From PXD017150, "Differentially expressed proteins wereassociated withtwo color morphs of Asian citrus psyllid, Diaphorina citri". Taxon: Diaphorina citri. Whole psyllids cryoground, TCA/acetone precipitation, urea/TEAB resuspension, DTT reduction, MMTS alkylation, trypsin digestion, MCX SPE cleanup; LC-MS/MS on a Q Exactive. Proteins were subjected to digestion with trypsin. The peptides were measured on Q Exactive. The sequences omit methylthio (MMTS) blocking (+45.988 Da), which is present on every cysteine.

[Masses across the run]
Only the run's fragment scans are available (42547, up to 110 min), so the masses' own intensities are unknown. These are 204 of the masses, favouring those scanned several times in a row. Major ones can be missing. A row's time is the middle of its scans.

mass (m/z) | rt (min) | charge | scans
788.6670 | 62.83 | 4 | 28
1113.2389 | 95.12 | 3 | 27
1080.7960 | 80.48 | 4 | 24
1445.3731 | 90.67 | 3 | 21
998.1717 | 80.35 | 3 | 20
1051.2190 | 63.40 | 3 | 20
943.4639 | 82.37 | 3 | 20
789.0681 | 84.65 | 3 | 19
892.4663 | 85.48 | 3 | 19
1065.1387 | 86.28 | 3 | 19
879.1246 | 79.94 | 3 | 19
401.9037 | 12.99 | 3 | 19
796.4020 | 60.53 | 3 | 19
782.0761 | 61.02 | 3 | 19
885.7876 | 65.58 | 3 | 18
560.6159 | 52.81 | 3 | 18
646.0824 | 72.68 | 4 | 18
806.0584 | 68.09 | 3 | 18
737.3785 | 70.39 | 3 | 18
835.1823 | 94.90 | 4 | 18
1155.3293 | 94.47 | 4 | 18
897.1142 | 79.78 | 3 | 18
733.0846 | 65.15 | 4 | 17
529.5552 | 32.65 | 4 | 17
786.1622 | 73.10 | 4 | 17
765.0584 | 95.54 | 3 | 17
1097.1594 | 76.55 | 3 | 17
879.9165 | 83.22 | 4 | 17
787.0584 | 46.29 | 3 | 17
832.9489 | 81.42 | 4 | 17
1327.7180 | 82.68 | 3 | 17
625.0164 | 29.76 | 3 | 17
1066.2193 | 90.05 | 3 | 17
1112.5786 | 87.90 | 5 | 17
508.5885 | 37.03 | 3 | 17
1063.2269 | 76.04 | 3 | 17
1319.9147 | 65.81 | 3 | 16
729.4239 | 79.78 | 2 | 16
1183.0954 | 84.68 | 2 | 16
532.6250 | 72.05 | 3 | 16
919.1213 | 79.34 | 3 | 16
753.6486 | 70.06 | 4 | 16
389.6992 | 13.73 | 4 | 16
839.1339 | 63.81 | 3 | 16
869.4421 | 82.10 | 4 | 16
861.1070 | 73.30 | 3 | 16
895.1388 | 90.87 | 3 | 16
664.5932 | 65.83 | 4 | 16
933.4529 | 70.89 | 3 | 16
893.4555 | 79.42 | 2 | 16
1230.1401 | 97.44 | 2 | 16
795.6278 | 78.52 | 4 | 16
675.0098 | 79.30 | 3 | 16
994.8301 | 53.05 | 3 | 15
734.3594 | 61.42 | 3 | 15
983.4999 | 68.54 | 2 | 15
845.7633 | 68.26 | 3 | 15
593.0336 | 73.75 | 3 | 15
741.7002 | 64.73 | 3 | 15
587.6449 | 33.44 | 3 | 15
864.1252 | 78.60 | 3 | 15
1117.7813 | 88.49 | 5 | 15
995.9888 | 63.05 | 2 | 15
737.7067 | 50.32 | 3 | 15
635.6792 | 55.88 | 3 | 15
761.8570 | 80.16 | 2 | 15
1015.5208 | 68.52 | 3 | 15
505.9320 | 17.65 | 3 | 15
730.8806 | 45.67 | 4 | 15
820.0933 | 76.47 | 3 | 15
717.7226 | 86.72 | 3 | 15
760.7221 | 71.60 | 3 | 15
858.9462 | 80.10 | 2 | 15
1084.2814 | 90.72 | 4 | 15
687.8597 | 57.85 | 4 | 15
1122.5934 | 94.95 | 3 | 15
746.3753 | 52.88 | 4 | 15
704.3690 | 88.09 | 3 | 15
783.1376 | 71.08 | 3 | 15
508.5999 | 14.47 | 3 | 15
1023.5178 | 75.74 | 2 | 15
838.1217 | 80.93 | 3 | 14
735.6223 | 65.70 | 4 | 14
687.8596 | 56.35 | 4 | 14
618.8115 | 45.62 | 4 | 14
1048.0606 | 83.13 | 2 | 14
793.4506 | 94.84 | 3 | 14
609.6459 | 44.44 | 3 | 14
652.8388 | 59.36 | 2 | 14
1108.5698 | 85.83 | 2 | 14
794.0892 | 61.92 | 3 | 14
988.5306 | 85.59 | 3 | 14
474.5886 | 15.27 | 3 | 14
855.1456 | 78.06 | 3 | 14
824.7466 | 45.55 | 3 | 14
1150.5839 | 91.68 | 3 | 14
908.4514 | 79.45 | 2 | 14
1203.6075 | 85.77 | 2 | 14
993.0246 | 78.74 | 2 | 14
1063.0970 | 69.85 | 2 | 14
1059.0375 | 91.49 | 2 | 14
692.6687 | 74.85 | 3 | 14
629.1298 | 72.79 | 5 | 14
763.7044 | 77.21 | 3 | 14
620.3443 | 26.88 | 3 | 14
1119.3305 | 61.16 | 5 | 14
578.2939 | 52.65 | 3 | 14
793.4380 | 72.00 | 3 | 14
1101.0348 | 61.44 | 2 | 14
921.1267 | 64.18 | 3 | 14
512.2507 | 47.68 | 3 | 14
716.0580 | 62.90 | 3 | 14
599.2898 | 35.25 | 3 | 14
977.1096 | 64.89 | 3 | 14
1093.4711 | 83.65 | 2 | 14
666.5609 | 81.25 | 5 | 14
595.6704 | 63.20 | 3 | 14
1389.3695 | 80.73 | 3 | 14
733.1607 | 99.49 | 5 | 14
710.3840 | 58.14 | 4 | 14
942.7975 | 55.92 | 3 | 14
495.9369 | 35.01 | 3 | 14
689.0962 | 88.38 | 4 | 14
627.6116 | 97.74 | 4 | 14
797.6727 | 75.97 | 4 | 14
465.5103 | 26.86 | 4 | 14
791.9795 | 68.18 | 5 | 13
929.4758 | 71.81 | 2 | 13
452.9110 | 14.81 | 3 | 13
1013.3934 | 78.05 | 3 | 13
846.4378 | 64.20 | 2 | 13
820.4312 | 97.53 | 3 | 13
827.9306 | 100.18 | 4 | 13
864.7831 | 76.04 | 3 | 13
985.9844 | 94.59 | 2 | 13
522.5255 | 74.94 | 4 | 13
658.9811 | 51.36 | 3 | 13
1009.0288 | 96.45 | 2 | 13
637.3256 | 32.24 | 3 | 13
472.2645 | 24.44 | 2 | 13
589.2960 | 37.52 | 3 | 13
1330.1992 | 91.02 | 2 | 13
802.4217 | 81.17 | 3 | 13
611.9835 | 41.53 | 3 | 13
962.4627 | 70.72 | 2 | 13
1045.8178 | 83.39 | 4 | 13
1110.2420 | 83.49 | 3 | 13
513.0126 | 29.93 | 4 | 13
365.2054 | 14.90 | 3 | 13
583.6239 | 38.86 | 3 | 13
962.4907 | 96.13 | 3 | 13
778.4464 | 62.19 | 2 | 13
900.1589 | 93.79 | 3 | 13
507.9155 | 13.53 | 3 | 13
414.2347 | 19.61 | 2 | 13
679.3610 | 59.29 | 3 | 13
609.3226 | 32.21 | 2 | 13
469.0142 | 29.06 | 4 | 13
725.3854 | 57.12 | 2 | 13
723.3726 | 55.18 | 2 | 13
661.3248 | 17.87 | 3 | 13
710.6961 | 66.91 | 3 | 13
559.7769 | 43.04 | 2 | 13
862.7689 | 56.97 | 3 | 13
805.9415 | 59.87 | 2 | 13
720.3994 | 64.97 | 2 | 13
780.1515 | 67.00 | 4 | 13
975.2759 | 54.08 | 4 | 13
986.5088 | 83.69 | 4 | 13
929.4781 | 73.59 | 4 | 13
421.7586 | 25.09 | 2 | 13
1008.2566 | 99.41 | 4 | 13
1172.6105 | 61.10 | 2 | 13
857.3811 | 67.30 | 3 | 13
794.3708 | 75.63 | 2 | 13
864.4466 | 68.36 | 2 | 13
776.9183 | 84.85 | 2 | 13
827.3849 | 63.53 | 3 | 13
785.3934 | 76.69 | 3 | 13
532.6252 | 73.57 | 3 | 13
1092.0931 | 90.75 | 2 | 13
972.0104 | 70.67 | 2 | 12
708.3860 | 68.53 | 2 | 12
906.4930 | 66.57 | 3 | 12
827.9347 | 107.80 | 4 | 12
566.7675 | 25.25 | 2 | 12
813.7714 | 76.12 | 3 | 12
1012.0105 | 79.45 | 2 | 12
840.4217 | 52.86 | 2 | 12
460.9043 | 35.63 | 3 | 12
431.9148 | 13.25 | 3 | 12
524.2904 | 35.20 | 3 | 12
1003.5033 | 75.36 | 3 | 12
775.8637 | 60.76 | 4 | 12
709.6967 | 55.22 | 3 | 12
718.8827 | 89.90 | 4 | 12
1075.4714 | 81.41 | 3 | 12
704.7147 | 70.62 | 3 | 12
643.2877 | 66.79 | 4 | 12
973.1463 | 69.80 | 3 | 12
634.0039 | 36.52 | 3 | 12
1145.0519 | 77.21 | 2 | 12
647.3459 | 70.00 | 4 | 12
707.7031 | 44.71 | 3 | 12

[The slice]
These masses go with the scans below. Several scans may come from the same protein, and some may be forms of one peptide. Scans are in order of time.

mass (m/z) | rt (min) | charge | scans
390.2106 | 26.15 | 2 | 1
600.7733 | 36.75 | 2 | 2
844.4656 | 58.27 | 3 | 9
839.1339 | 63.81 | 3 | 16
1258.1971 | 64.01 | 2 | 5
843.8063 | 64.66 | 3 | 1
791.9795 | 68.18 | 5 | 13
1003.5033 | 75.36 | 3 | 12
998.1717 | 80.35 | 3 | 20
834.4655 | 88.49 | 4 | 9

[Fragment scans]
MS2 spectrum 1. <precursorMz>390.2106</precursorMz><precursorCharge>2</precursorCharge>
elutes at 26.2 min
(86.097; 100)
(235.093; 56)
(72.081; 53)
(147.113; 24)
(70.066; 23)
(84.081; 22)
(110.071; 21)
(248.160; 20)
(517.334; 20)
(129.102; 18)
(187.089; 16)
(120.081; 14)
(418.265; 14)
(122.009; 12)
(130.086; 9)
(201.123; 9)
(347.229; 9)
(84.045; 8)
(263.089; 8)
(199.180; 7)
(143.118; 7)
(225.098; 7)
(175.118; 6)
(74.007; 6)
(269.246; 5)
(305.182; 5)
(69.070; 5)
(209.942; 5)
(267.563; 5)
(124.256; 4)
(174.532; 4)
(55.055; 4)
Fragment matches:
y1 147.113
y2 248.160
y3 347.229
y4 418.265
y5 517.334
b2 263.089
y1-H2O 129.102
y1-NH3 130.086
y4-NH3++ 201.123
a1 122.009
a2 235.093
imm V 72.081
imm K-NH3 84.081
imm L/I 86.097
Likeliest peptide: CLVAVTK, high

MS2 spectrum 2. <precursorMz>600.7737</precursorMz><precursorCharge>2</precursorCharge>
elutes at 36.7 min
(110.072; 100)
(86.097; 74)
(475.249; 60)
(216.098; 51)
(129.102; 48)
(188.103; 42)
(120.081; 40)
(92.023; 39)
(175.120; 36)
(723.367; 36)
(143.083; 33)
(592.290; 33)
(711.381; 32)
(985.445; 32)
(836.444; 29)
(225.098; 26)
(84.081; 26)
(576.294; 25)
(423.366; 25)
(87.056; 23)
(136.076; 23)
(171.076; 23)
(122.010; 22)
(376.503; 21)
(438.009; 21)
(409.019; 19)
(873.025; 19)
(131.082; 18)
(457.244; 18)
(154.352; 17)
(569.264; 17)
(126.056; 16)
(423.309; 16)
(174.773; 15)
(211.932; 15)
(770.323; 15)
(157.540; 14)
Fragment matches:
y5 475.249
y6 576.294
y7 723.367
y8 836.444
y9 985.445
b2 216.098
y1-H2O 129.102
y5-H2O 457.244
a1 87.056
a2 188.103
imm K-NH3 84.081
imm L/I 86.097
imm F 120.081
Likeliest peptide: NTCLFTPSGSK, high

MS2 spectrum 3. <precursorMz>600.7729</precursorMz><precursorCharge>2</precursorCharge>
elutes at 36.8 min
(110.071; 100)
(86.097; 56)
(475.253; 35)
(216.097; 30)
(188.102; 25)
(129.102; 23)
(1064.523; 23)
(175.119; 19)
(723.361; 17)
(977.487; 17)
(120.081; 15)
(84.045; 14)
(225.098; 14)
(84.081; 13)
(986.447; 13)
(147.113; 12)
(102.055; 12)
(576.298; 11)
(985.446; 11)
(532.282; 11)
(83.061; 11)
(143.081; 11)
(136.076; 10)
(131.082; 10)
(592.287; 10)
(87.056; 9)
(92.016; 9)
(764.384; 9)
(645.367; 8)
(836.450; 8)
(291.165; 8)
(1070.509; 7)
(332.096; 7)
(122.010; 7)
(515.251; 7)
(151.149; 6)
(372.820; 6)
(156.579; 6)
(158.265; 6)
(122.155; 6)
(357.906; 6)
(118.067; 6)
Same precursor as scan 2 and at about the same time. The peaks in common include that scan's b2, y5, y6, y7, y8 and y9.
Fragment matches:
y1 147.113
y3 291.165
y5 475.253
y6 576.298
y7 723.361
y8 836.450
y9 985.446
b2 216.097
y1-H2O 129.102
a1 87.056
a2 188.102
imm K-NH3 84.081
imm L/I 86.097
imm F 120.081
y9 isotope 986.447
Likeliest peptide: NTCLFTPSGSK, high

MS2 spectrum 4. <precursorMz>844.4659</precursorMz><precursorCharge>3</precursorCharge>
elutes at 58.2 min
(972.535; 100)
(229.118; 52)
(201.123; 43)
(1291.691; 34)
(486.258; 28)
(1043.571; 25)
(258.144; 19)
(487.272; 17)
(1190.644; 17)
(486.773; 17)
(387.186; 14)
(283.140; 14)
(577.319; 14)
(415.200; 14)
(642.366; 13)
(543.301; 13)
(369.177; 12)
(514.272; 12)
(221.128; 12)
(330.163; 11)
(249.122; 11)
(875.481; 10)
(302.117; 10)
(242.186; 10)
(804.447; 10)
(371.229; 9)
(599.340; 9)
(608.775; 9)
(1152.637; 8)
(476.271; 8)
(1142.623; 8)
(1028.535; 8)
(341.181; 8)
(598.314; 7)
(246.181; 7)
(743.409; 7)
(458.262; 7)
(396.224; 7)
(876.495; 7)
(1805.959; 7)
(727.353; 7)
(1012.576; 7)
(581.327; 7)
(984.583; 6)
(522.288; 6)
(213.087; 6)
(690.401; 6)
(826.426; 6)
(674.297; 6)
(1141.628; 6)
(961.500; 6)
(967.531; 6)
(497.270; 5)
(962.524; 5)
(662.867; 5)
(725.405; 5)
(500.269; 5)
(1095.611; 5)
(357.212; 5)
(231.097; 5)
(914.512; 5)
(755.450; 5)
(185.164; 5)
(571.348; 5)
Fragment matches:
y2 246.181
y4 476.271
y5 577.319
y6 690.401
y7 804.447
y8 875.481
y9 972.535
y9++ 486.773
y10 1043.571
y10++ 522.288
y11 1190.644
y12 1291.691
b2 229.118
b3 330.163
b4 387.186
b5 486.258
b6 599.340
b10 1028.535
b11 1141.628
y3-H2O 357.212
y4-H2O 458.262
b4-H2O 369.177
b6-H2O 581.327
b13-NH3++ 662.867
a2 201.123
a6 571.348
internal ET-H2O 213.087
internal TF-CO 221.128
internal ET 231.097
internal IK 242.186
internal TF 249.122
internal TGV 258.144
internal PAN 283.140
internal PGM[Oxidation] 302.117
internal TGVI 371.229
internal PANL 396.224
internal PGM[Oxidation]L 415.200
internal PANLT 497.270
internal PGM[Oxidation]LV 514.272
y9++ isotope 487.272
Likeliest peptide: VETGVIKPGM[Oxidation]LVTFAPANLTTEVK, fairly high

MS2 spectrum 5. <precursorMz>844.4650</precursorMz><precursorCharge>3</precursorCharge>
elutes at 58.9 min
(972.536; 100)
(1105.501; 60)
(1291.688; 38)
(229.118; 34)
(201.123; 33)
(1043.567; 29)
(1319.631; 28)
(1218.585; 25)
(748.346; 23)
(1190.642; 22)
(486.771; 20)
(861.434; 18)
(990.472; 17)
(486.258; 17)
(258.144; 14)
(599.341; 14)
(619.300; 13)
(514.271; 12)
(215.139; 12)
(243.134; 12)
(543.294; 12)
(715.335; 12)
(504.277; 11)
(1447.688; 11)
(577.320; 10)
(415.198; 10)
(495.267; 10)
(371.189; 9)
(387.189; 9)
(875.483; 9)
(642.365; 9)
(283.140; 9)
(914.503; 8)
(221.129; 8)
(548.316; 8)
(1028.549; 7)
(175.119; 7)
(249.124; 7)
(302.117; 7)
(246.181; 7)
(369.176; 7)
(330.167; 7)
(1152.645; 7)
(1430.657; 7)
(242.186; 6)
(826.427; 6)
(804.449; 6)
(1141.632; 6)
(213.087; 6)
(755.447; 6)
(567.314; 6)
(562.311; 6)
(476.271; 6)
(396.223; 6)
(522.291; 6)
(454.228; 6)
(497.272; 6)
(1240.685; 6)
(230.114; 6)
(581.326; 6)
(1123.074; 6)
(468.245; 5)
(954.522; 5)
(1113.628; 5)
The same precursor as scan 4. Recurring here: that scan's y7, y8, y9, y9++, y10, y10++, y11 and y12.
Fragment matches:
y2 246.181
y4 476.271
y5 577.320
y7 804.449
y8 875.483
y9 972.536
y9++ 486.771
y10 1043.567
y10++ 522.291
y11 1190.642
y12 1291.688
b2 229.118
b3 330.167
b4 387.189
b5 486.258
b6 599.341
b10 1028.549
b11 1141.632
b12 1240.685
y9-H2O 954.522
b4-H2O 369.176
b5-H2O 468.245
b6-H2O 581.326
b11-H2O++ 562.311
a2 201.123
a11 1113.628
internal LT 215.139
internal TF-CO 221.129
internal IK 242.186
internal TF 249.124
internal TGV 258.144
internal PAN 283.140
internal PGM[Oxidation] 302.117
internal PANL 396.223
internal PGM[Oxidation]L 415.198
internal PANLT 497.272
internal PGM[Oxidation]LV 514.271
Likeliest peptide: VETGVIKPGM[Oxidation]LVTFAPANLTTEVK, fairly high
Probable second peptide in the scan: LEQTLDELEDSLER (2+, m/z 845.41): y1 175.119, b2 243.134, y4 504.277, y5 619.300, y6 748.346, y7 861.434, y8 990.472, y9 1105.501, y10 1218.585, y11 1319.631, y12 1447.688

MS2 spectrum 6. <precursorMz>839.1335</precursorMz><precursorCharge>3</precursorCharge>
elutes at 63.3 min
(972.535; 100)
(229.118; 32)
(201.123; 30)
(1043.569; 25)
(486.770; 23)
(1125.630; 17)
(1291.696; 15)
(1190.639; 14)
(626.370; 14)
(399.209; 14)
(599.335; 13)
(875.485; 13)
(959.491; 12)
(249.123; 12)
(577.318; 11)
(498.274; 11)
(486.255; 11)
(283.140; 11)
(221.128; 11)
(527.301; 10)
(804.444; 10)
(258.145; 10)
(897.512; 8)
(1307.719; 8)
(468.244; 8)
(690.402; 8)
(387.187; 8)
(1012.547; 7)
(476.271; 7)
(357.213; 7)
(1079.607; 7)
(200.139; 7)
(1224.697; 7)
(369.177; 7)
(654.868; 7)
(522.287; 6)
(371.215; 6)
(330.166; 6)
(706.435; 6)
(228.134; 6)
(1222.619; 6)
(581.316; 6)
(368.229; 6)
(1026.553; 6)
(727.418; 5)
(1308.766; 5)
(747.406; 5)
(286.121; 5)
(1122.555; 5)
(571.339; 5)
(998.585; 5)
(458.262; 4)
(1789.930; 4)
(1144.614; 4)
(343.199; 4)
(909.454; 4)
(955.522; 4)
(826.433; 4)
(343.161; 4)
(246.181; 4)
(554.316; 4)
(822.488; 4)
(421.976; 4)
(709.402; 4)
Relative to scan 5, the neutral mass is about 15.99 Da lighter. Shared peaks include scan 5's y7, y8, y9, y9++, y10, y10++, y11 and y12. Moved by the same mass: that scan's b10 to 1012.547, b11 to 1125.630, b12 to 1224.697.
Fragment matches:
y2 246.181
y4 476.271
y5 577.318
y6 690.402
y7 804.444
y8 875.485
y9 972.535
y9++ 486.770
y10 1043.569
y10++ 522.287
y11 1190.639
y12 1291.696
b2 229.118
b3 330.166
b4 387.187
b5 486.255
b6 599.335
b10 1012.547
b11 1125.630
b12 1224.697
y3-H2O 357.213
y4-H2O 458.262
y10-NH3 1026.553
b4-H2O 369.177
b5-H2O 468.244
b11-H2O++ 554.316
b13-NH3++ 654.868
a2 201.123
a6 571.339
internal NL-CO 200.139
internal TF-CO 221.128
internal NL 228.134
internal TF 249.123
internal TGV 258.145
internal PAN 283.140
internal PGM 286.121
internal PGMLV 498.274
Likeliest peptide: VETGVIKPGMLVTFAPANLTTEVK, high

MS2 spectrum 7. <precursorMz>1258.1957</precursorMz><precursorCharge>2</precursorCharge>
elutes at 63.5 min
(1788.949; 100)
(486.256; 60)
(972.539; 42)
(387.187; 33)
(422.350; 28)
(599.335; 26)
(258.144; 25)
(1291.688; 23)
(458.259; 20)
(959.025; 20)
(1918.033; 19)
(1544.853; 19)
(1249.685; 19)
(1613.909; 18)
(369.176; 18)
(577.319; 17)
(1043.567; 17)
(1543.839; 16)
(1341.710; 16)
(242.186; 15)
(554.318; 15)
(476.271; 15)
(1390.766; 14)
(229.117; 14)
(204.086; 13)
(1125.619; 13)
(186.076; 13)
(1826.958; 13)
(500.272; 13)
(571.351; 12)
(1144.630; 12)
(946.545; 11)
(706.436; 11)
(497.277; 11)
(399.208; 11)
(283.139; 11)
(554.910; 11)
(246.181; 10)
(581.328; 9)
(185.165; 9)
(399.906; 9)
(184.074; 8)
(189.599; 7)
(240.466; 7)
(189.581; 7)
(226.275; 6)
Same neutral mass as scan 6, at another charge and at about the same time. Recurring here: that scan's b6, b11, y2, y4, y5, y9, y10 and y12.
Fragment matches:
y2 246.181
y4 476.271
y5 577.319
y9 972.539
y10 1043.567
y12 1291.688
y13 1390.766
y17 1788.949
y18++ 959.025
b2 229.117
b4 387.187
b5 486.256
b6 599.335
b11 1125.619
b15 1543.839
y4-H2O 458.259
b4-H2O 369.176
b6-H2O 581.328
prec-NH3++ 1249.685
internal IK 242.186
internal TGV 258.144
internal PAN 283.139
internal PGML 399.208
b15 isotope 1544.853
Likeliest peptide: VETGVIKPGMLVTFAPANLTTEVK, high

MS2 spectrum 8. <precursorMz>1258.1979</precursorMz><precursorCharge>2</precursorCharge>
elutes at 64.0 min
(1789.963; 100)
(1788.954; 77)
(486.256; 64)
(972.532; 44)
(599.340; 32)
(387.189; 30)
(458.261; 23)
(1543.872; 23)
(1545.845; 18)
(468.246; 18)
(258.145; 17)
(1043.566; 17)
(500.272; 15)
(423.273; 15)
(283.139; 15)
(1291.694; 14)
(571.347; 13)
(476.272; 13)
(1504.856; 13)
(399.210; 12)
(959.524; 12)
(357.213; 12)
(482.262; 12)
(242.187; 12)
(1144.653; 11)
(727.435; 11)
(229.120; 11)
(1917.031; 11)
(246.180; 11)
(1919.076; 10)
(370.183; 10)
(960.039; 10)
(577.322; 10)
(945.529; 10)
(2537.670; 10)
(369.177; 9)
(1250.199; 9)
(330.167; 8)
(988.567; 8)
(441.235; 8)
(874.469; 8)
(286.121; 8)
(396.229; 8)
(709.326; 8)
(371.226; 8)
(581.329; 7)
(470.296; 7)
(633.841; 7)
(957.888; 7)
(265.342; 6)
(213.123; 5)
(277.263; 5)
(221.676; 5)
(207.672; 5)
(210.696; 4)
The same neutral mass as scan 6, at another charge. Shared peaks include that scan's b5, b6, y2, y4, y5, y9, y10 and y12.
Fragment matches:
y2 246.180
y4 476.272
y5 577.322
y9 972.532
y10 1043.566
y12 1291.694
y17 1788.954
y18 1917.031
b2 229.120
b3 330.167
b4 387.189
b5 486.256
b6 599.340
b7 727.435
b15 1543.872
y3-H2O 357.213
y4-H2O 458.261
b4-H2O 369.177
b5-H2O 468.246
b6-H2O 581.329
a6 571.347
internal IK 242.187
internal TGV 258.145
internal PAN 283.139
internal PGM 286.121
internal TGVI 371.226
y17 isotope 1789.963
Likeliest peptide: VETGVIKPGMLVTFAPANLTTEVK, high

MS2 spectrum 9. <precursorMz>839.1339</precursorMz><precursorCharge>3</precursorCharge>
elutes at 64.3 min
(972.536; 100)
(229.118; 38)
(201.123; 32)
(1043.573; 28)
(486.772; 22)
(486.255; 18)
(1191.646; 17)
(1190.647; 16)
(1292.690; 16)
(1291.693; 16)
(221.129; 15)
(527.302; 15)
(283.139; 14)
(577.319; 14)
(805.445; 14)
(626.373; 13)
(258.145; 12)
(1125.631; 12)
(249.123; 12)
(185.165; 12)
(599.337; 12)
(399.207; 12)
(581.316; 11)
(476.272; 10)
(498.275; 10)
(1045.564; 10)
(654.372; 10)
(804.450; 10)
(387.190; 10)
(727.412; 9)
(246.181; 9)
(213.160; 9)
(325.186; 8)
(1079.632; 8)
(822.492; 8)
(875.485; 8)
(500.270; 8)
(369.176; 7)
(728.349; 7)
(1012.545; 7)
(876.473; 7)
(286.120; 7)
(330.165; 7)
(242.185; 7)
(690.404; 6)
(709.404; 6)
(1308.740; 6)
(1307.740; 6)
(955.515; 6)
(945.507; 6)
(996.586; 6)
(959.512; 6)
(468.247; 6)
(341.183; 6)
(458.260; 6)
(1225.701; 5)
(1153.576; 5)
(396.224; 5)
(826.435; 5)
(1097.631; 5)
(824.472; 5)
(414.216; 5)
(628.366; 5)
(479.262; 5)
The same precursor as scan 6. Recurring here: that scan's y6, y7, y8, y9, y9++, y10, y11 and y12.
Fragment matches:
y2 246.181
y4 476.272
y5 577.319
y6 690.404
y7 804.450
y8 875.485
y9 972.536
y9++ 486.772
y10 1043.573
y11 1190.647
y12 1291.693
b2 229.118
b3 330.165
b4 387.190
b5 486.255
b6 599.337
b10 1012.545
b11 1125.631
y4-H2O 458.260
y9-NH3 955.515
b4-H2O 369.176
b5-H2O 468.247
b13-H2O 1307.740
b13-NH3 1308.740
b13-H2O++ 654.372
a2 201.123
internal VI-CO 185.165
internal VI 213.160
internal TF-CO 221.129
internal IK 242.185
internal TF 249.123
internal TGV 258.145
internal PAN 283.139
internal PGM 286.120
internal PANL 396.224
internal PGML 399.207
internal KPGM 414.216
internal PGMLV 498.275
y11 isotope 1191.646
y12 isotope 1292.690
Likeliest peptide: VETGVIKPGMLVTFAPANLTTEVK, high

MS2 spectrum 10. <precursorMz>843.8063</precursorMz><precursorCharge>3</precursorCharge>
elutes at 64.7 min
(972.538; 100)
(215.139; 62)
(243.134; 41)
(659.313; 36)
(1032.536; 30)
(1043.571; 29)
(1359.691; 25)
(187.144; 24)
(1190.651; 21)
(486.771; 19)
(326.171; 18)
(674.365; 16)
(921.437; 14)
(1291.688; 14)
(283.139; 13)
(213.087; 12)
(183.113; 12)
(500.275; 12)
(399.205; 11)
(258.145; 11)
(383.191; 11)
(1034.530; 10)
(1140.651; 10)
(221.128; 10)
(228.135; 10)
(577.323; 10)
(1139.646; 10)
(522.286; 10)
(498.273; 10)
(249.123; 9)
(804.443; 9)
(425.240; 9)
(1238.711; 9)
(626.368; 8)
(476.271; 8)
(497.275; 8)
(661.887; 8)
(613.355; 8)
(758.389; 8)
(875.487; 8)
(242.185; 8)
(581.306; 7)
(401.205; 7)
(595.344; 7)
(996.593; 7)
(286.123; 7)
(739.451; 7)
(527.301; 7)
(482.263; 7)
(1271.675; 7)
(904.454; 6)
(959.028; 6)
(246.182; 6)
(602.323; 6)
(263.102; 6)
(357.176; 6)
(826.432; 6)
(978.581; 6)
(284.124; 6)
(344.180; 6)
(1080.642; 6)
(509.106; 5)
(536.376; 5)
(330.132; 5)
Against scan 8, the neutral mass is about 14.02 Da heavier. Shared peaks include that scan's y2, y4, y5, y9, y10 and y12. Shifted by that mass: scan 8's b2 to 243.134, b3 to 344.180, b4 to 401.205, b5 to 500.275, b6 to 613.355.
Fragment matches:
y2 246.182
y4 476.271
y5 577.323
y7 804.443
y8 875.487
y9 972.538
y9++ 486.771
y10 1043.571
y10++ 522.286
y11 1190.651
y12 1291.688
y18++ 959.028
b2 243.134
b3 344.180
b4 401.205
b5 500.275
b6 613.355
b11 1139.646
b12 1238.711
b3-H2O 326.171
b4-H2O 383.191
b5-H2O 482.263
b6-H2O 595.344
a2 215.139
internal TF-CO 221.128
internal NL 228.135
internal IK 242.185
internal TF 249.123
internal TGV 258.145
internal PAN 283.139
internal PGM 286.123
internal PGML 399.205
internal PANLT 497.275
internal PGMLV 498.273
b11 isotope 1140.651
Likeliest peptide: VE[Methyl]TGVIKPGMLVTFAPANLTTEVK, fairly high

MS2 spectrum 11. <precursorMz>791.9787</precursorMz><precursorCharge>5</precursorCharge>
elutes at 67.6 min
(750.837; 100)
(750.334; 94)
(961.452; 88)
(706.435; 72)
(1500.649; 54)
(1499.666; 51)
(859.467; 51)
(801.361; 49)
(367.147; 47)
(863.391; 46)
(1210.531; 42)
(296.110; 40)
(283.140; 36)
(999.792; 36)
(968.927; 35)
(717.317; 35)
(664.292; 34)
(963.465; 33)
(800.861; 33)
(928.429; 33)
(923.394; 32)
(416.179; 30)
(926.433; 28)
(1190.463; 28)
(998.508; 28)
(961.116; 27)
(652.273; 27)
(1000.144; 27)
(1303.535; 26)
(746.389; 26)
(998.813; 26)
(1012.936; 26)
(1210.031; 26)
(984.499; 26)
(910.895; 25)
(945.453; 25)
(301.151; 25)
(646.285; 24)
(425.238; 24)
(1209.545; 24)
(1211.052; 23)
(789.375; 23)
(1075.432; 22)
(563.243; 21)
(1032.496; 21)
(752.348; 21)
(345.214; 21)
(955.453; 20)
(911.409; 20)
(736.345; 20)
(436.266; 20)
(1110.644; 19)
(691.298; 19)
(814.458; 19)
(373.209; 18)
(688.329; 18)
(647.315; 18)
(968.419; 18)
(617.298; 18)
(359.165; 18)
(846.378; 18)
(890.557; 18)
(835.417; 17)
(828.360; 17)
Fragment matches:
y2 296.110
y3 367.147
y5 617.298
y6 688.329
y7 789.375
y8 926.433
y9 1075.432
y10 1190.463
y11 1303.535
y11++ 652.273
y13 1499.666
y13++ 750.334
y14++ 800.861
y16++ 910.895
y17++ 968.419
y22++ 1209.545
y26+++ 961.116
y27+++ 998.813
b3 301.151
b4 416.179
b5 563.243
b6 664.292
b8 863.391
b3-H2O 283.140
b6-H2O 646.285
b7-H2O 717.317
internal PVLD 425.238
y13++ isotope 750.837
y14++ isotope 801.361
y26+++ isotope 961.452
y17++ isotope 968.927
Likeliest peptide: ATQDFTAQVIVLNHPGQISN[Deamidated]GYTPVLDCHTAHIACK, fairly high

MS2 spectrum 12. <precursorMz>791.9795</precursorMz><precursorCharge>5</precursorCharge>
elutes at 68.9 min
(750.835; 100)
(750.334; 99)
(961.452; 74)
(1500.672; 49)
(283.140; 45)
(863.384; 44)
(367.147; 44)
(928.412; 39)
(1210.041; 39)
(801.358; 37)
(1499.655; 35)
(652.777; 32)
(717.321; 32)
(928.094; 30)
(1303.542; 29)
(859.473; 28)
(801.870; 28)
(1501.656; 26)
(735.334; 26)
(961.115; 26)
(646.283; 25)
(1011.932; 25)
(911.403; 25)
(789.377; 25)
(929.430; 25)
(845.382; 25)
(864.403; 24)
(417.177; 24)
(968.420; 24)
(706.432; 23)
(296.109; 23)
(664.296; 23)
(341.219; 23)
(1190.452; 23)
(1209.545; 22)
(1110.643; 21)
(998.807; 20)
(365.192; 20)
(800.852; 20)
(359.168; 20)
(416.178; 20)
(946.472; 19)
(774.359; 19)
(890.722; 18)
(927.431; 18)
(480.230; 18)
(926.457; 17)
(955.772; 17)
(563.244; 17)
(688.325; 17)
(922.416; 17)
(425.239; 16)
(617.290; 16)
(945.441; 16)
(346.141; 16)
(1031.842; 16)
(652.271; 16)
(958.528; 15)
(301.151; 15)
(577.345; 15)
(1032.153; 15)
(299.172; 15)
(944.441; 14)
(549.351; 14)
The same precursor as scan 11. The peaks in common include scan 11's y11++, y13, y13++, y14++, y17++, y22++, y26+++ and y27+++.
Fragment matches:
y2 296.109
y3 367.147
y4 480.230
y5 617.290
y6 688.325
y7 789.377
y10 1190.452
y11 1303.542
y11++ 652.271
y13 1499.655
y13++ 750.334
y14++ 800.852
y17++ 968.420
y18++ 1011.932
y21+++ 774.359
y22++ 1209.545
y25+++ 928.094
y26+++ 961.115
y27+++ 998.807
y28+++ 1031.842
b3 301.151
b4 416.178
b5 563.244
b6 664.296
b7 735.334
b8 863.384
b3-H2O 283.140
b6-H2O 646.283
b7-H2O 717.321
b8-H2O 845.382
b9-H2O 944.441
b9-NH3 945.441
internal AQV 299.172
internal QVI 341.219
internal LNH 365.192
internal PVLD 425.239
y13++ isotope 750.835
y14++ isotope 801.358
y26+++ isotope 961.452
y22++ isotope 1210.041
Likeliest peptide: ATQDFTAQVIVLNHPGQISN[Deamidated]GYTPVLDCHTAHIACK, medium

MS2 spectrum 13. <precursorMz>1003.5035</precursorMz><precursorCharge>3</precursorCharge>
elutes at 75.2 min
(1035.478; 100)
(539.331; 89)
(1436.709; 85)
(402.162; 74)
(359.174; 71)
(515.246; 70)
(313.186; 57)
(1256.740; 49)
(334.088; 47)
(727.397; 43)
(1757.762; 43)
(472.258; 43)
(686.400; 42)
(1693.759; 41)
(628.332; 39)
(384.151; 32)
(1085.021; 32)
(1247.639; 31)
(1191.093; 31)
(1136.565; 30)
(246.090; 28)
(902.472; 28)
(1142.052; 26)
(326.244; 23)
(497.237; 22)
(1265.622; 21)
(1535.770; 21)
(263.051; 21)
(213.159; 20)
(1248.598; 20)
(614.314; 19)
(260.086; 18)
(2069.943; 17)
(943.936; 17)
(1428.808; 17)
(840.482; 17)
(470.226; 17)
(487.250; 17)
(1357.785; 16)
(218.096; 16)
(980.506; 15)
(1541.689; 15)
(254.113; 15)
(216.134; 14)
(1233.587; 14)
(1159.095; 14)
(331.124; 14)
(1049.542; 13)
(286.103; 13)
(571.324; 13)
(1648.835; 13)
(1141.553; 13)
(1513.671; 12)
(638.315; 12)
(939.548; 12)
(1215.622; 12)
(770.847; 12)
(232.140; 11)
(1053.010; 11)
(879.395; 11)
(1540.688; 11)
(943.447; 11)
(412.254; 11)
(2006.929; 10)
Fragment matches:
y2 232.140
y5 539.331
y6 686.400
y8 902.472
y9 1049.542
y10 1136.565
y11 1265.622
y13 1513.671
y15 1757.762
y15++ 879.395
y16++ 943.447
y18 2069.943
y18++ 1035.478
y19++ 1085.021
y20++ 1141.553
y21++ 1191.093
y22++ 1247.639
b3 260.086
b4 331.124
b5 402.162
b6 515.246
b7 628.332
b8 727.397
b9 840.482
b10 939.548
y11-NH3 1248.598
y19-CH4SO++ 1053.010
y21-CH4SO++ 1159.095
b5-H2O 384.151
b6-H2O 497.237
a6 487.250
internal IV 213.159
internal SK 216.134
internal PSK 313.186
internal IIV 326.244
internal VPSK 412.254
y20++ isotope 1142.052
Likeliest peptide: SGDAAIIVLVPSKPM[Oxidation]CVESFSEFPPLGR, high

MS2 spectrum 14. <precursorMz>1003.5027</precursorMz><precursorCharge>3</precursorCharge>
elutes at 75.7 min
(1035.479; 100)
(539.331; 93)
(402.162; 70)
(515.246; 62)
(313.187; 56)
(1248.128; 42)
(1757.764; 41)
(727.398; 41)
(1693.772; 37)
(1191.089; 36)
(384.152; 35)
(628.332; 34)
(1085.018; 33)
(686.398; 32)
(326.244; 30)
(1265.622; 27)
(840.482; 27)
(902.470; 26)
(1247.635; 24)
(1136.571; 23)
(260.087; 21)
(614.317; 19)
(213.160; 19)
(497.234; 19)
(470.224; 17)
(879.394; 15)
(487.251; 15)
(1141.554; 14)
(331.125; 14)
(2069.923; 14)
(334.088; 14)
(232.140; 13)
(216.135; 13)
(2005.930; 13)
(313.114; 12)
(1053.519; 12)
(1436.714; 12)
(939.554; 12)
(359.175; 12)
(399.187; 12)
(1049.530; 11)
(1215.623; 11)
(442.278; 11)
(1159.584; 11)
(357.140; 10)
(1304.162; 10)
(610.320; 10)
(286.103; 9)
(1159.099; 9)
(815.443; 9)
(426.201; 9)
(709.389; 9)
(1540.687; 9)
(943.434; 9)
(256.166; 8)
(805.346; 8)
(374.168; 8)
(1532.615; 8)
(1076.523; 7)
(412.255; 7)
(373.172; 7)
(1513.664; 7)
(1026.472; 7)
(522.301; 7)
Same precursor as scan 13. Recurring here: that scan's y15++, y16++, y18, y18++, y19++, y20++, y21++ and y22++.
Fragment matches:
y2 232.140
y4 442.278
y5 539.331
y6 686.398
y7 815.443
y8 902.470
y9 1049.530
y10 1136.571
y11 1265.622
y13 1513.664
y15 1757.764
y15++ 879.394
y16++ 943.434
y18 2069.923
y18++ 1035.479
y19++ 1085.018
y20++ 1141.554
y21++ 1191.089
y22++ 1247.635
y23++ 1304.162
b3 260.087
b4 331.125
b5 402.162
b6 515.246
b7 628.332
b8 727.398
b9 840.482
b10 939.554
y5-NH3 522.301
y15-CH4SO 1693.772
y18-H2O++ 1026.472
b4-H2O 313.114
b5-H2O 384.152
b6-H2O 497.234
b7-H2O 610.320
b8-H2O 709.389
a5 374.168
a6 487.251
internal IV 213.160
internal SK 216.135
internal AAI 256.166
internal PSK 313.187
internal IIV 326.244
internal VPSK 412.255
y22++ isotope 1248.128
Likeliest peptide: SGDAAIIVLVPSKPM[Oxidation]CVESFSEFPPLGR, high

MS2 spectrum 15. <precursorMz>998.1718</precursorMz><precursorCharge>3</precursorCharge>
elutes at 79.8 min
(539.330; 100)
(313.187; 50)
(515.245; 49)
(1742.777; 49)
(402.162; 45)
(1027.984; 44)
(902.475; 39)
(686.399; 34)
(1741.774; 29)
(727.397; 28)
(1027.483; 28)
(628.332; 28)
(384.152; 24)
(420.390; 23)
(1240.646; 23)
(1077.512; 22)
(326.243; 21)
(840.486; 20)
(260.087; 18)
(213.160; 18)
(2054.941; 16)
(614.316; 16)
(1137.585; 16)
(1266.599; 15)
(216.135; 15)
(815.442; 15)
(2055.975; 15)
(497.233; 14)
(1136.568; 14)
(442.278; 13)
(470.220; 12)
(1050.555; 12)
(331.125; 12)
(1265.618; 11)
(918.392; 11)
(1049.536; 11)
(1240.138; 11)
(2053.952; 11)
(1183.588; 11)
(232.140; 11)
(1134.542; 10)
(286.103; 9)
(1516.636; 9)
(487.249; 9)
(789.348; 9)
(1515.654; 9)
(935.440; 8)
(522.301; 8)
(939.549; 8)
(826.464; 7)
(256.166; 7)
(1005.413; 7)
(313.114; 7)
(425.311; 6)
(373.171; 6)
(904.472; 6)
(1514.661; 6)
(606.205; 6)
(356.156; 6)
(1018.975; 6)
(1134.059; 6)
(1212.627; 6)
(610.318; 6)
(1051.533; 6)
Compared with scan 14, this peptide measures about 15.99 Da lighter. Recurring here: scan 14's y4, y5, y6, y7, y8, y9, y10 and y11. Moved by the same mass, divided by the ion's charge: scan 14's y15 to 1741.774, y16++ to 935.440, y18 to 2053.952, y18++ to 1027.483.
Fragment matches:
y2 232.140
y4 442.278
y5 539.330
y6 686.399
y7 815.442
y8 902.475
y9 1049.536
y10 1136.568
y11 1265.618
y15 1741.774
y16++ 935.440
y18 2053.952
y18++ 1027.483
b3 260.087
b4 331.125
b5 402.162
b6 515.245
b7 628.332
b8 727.397
b9 840.486
b10 939.549
y5-NH3 522.301
y18-NH3++ 1018.975
b4-H2O 313.114
b5-H2O 384.152
b6-H2O 497.233
b7-H2O 610.318
a6 487.249
internal IV 213.160
internal SK 216.135
internal AAI 256.166
internal PSK 313.187
internal IIV 326.243
internal IVLV 425.311
internal PMCVE 606.205
y18++ isotope 1027.984
y15 isotope 1742.777
y18 isotope 2054.941
Likeliest peptide: SGDAAIIVLVPSKPMCVESFSEFPPLGR, high

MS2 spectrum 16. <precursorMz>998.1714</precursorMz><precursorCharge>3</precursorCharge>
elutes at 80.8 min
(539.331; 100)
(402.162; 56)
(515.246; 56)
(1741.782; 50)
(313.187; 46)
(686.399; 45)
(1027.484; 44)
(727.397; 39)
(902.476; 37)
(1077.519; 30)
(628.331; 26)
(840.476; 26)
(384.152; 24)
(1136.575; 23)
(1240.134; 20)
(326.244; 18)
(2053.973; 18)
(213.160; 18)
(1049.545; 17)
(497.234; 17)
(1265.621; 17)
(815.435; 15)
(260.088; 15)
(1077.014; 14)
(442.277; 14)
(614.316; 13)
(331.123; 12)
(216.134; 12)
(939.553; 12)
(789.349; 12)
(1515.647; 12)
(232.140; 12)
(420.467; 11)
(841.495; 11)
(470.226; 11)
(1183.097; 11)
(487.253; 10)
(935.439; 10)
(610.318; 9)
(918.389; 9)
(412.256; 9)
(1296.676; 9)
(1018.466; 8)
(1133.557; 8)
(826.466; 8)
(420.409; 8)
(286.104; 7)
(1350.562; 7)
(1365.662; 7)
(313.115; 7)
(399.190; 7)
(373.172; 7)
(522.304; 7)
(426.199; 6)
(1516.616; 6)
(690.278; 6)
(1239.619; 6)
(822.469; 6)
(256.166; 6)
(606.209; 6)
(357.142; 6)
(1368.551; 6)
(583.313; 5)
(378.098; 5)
The same precursor as scan 15. The peaks in common include that scan's y8, y9, y10, y11, y15, y16++, y18 and y18++.
Fragment matches:
y2 232.140
y4 442.277
y5 539.331
y6 686.399
y7 815.435
y8 902.476
y9 1049.545
y10 1136.575
y11 1265.621
y15 1741.782
y16++ 935.439
y18 2053.973
y18++ 1027.484
y19++ 1077.014
y20++ 1133.557
y21++ 1183.097
y22++ 1239.619
b3 260.088
b4 331.123
b5 402.162
b6 515.246
b7 628.331
b8 727.397
b9 840.476
b10 939.553
y5-NH3 522.304
y18-H2O++ 1018.466
b4-H2O 313.115
b5-H2O 384.152
b6-H2O 497.234
b7-H2O 610.318
b9-H2O 822.469
a6 487.253
internal IV 213.160
internal SK 216.134
internal AAI 256.166
internal PSK 313.187
internal IIV 326.244
internal PMC 378.098
internal VPSK 412.256
internal PMCVE 606.209
internal PSKPMC 690.278
y19++ isotope 1077.519
Likeliest peptide: SGDAAIIVLVPSKPMCVESFSEFPPLGR, high

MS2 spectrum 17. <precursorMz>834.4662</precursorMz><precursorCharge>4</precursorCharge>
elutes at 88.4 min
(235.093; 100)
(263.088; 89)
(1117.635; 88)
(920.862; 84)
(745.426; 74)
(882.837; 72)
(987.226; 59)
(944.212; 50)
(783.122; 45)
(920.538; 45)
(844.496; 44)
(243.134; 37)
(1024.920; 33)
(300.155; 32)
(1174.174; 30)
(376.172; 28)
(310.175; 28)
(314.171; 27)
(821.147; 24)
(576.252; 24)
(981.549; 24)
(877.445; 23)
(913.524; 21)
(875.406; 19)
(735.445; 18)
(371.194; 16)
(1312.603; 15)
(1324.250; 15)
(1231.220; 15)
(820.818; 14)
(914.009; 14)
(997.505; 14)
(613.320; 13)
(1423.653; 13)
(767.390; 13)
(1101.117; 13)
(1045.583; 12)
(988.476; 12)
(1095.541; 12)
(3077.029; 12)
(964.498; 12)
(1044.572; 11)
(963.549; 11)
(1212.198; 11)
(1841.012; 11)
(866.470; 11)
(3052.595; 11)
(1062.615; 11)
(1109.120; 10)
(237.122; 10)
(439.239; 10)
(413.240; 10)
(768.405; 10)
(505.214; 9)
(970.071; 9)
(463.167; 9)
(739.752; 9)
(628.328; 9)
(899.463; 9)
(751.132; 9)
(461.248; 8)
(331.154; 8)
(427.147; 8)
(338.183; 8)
Fragment matches:
y2 310.175
y12++ 735.445
y19++ 1117.635
y19+++ 745.426
y20++ 1174.174
y20+++ 783.122
y21+++ 820.818
y22+++ 844.496
y23+++ 882.837
y24+++ 920.538
y25+++ 944.212
y26+++ 987.226
y27+++ 1024.920
y28+++ 1062.615
b2 263.088
b3 376.172
b4 505.214
b5 576.252
b8 875.406
b9 988.476
y19-NH3++ 1109.120
a2 235.093
internal IE 243.134
internal ALD 300.155
internal IEA 314.171
internal ALDA 371.194
internal LDAI 413.240
y21+++ isotope 821.147
Likeliest peptide: CLIEALDAILPPSRPTEKPLRLPLQDVYK, fairly high

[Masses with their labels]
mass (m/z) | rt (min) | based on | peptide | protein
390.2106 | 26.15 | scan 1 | CLVAVTK | S-antigen protein-like (A0A3Q0J3W7)
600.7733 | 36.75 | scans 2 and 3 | NTCLFTPSGSK | S-antigen protein-like (A0A3Q0J3W7)
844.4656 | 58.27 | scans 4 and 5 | VETGVIKPGM[Oxidation]LVTFAPANLTTEVK | Elongation factor 1-alpha (A0A1S3DCE5)
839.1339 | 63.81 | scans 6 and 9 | VETGVIKPGMLVTFAPANLTTEVK | Elongation factor 1-alpha (A0A1S3DCE5)
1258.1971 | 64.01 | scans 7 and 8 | VETGVIKPGMLVTFAPANLTTEVK | Elongation factor 1-alpha (A0A1S3DCE5)
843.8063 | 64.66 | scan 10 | VE[Methyl]TGVIKPGMLVTFAPANLTTEVK | Elongation factor 1-alpha (A0A1S3DCE5)
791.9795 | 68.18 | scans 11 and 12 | ATQDFTAQVIVLNHPGQISN[Deamidated]GYTPVLDCHTAHIACK | Elongation factor 1-alpha (A0A1S3DCE5)
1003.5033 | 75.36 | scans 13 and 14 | SGDAAIIVLVPSKPM[Oxidation]CVESFSEFPPLGR | Elongation factor 1-alpha (A0A1S3DCE5)
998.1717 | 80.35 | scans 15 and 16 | SGDAAIIVLVPSKPMCVESFSEFPPLGR | Elongation factor 1-alpha (A0A1S3DCE5)
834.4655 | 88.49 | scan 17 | CLIEALDAILPPSRPTEKPLRLPLQDVYK | Elongation factor 1-alpha (A0A1S3DCE5)

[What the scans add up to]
- Scans 1, 2 and 3: 2 peptides of S-antigen protein-like (LOC103514298, A0A3Q0J3W7). These scans cover residues 39-56 of its 478 residues.
- Scans 4, 5, 6, 7, 8, 9, 10, 11, 13, 14, 15, 16 and 17: 4 peptides of Elongation factor 1-alpha (LOC103514985, A0A1S3DCE5). These scans cover residues 227-255, 267-290, 336-371 and 396-423 of its 462 residues. Scan 12 may belong here too.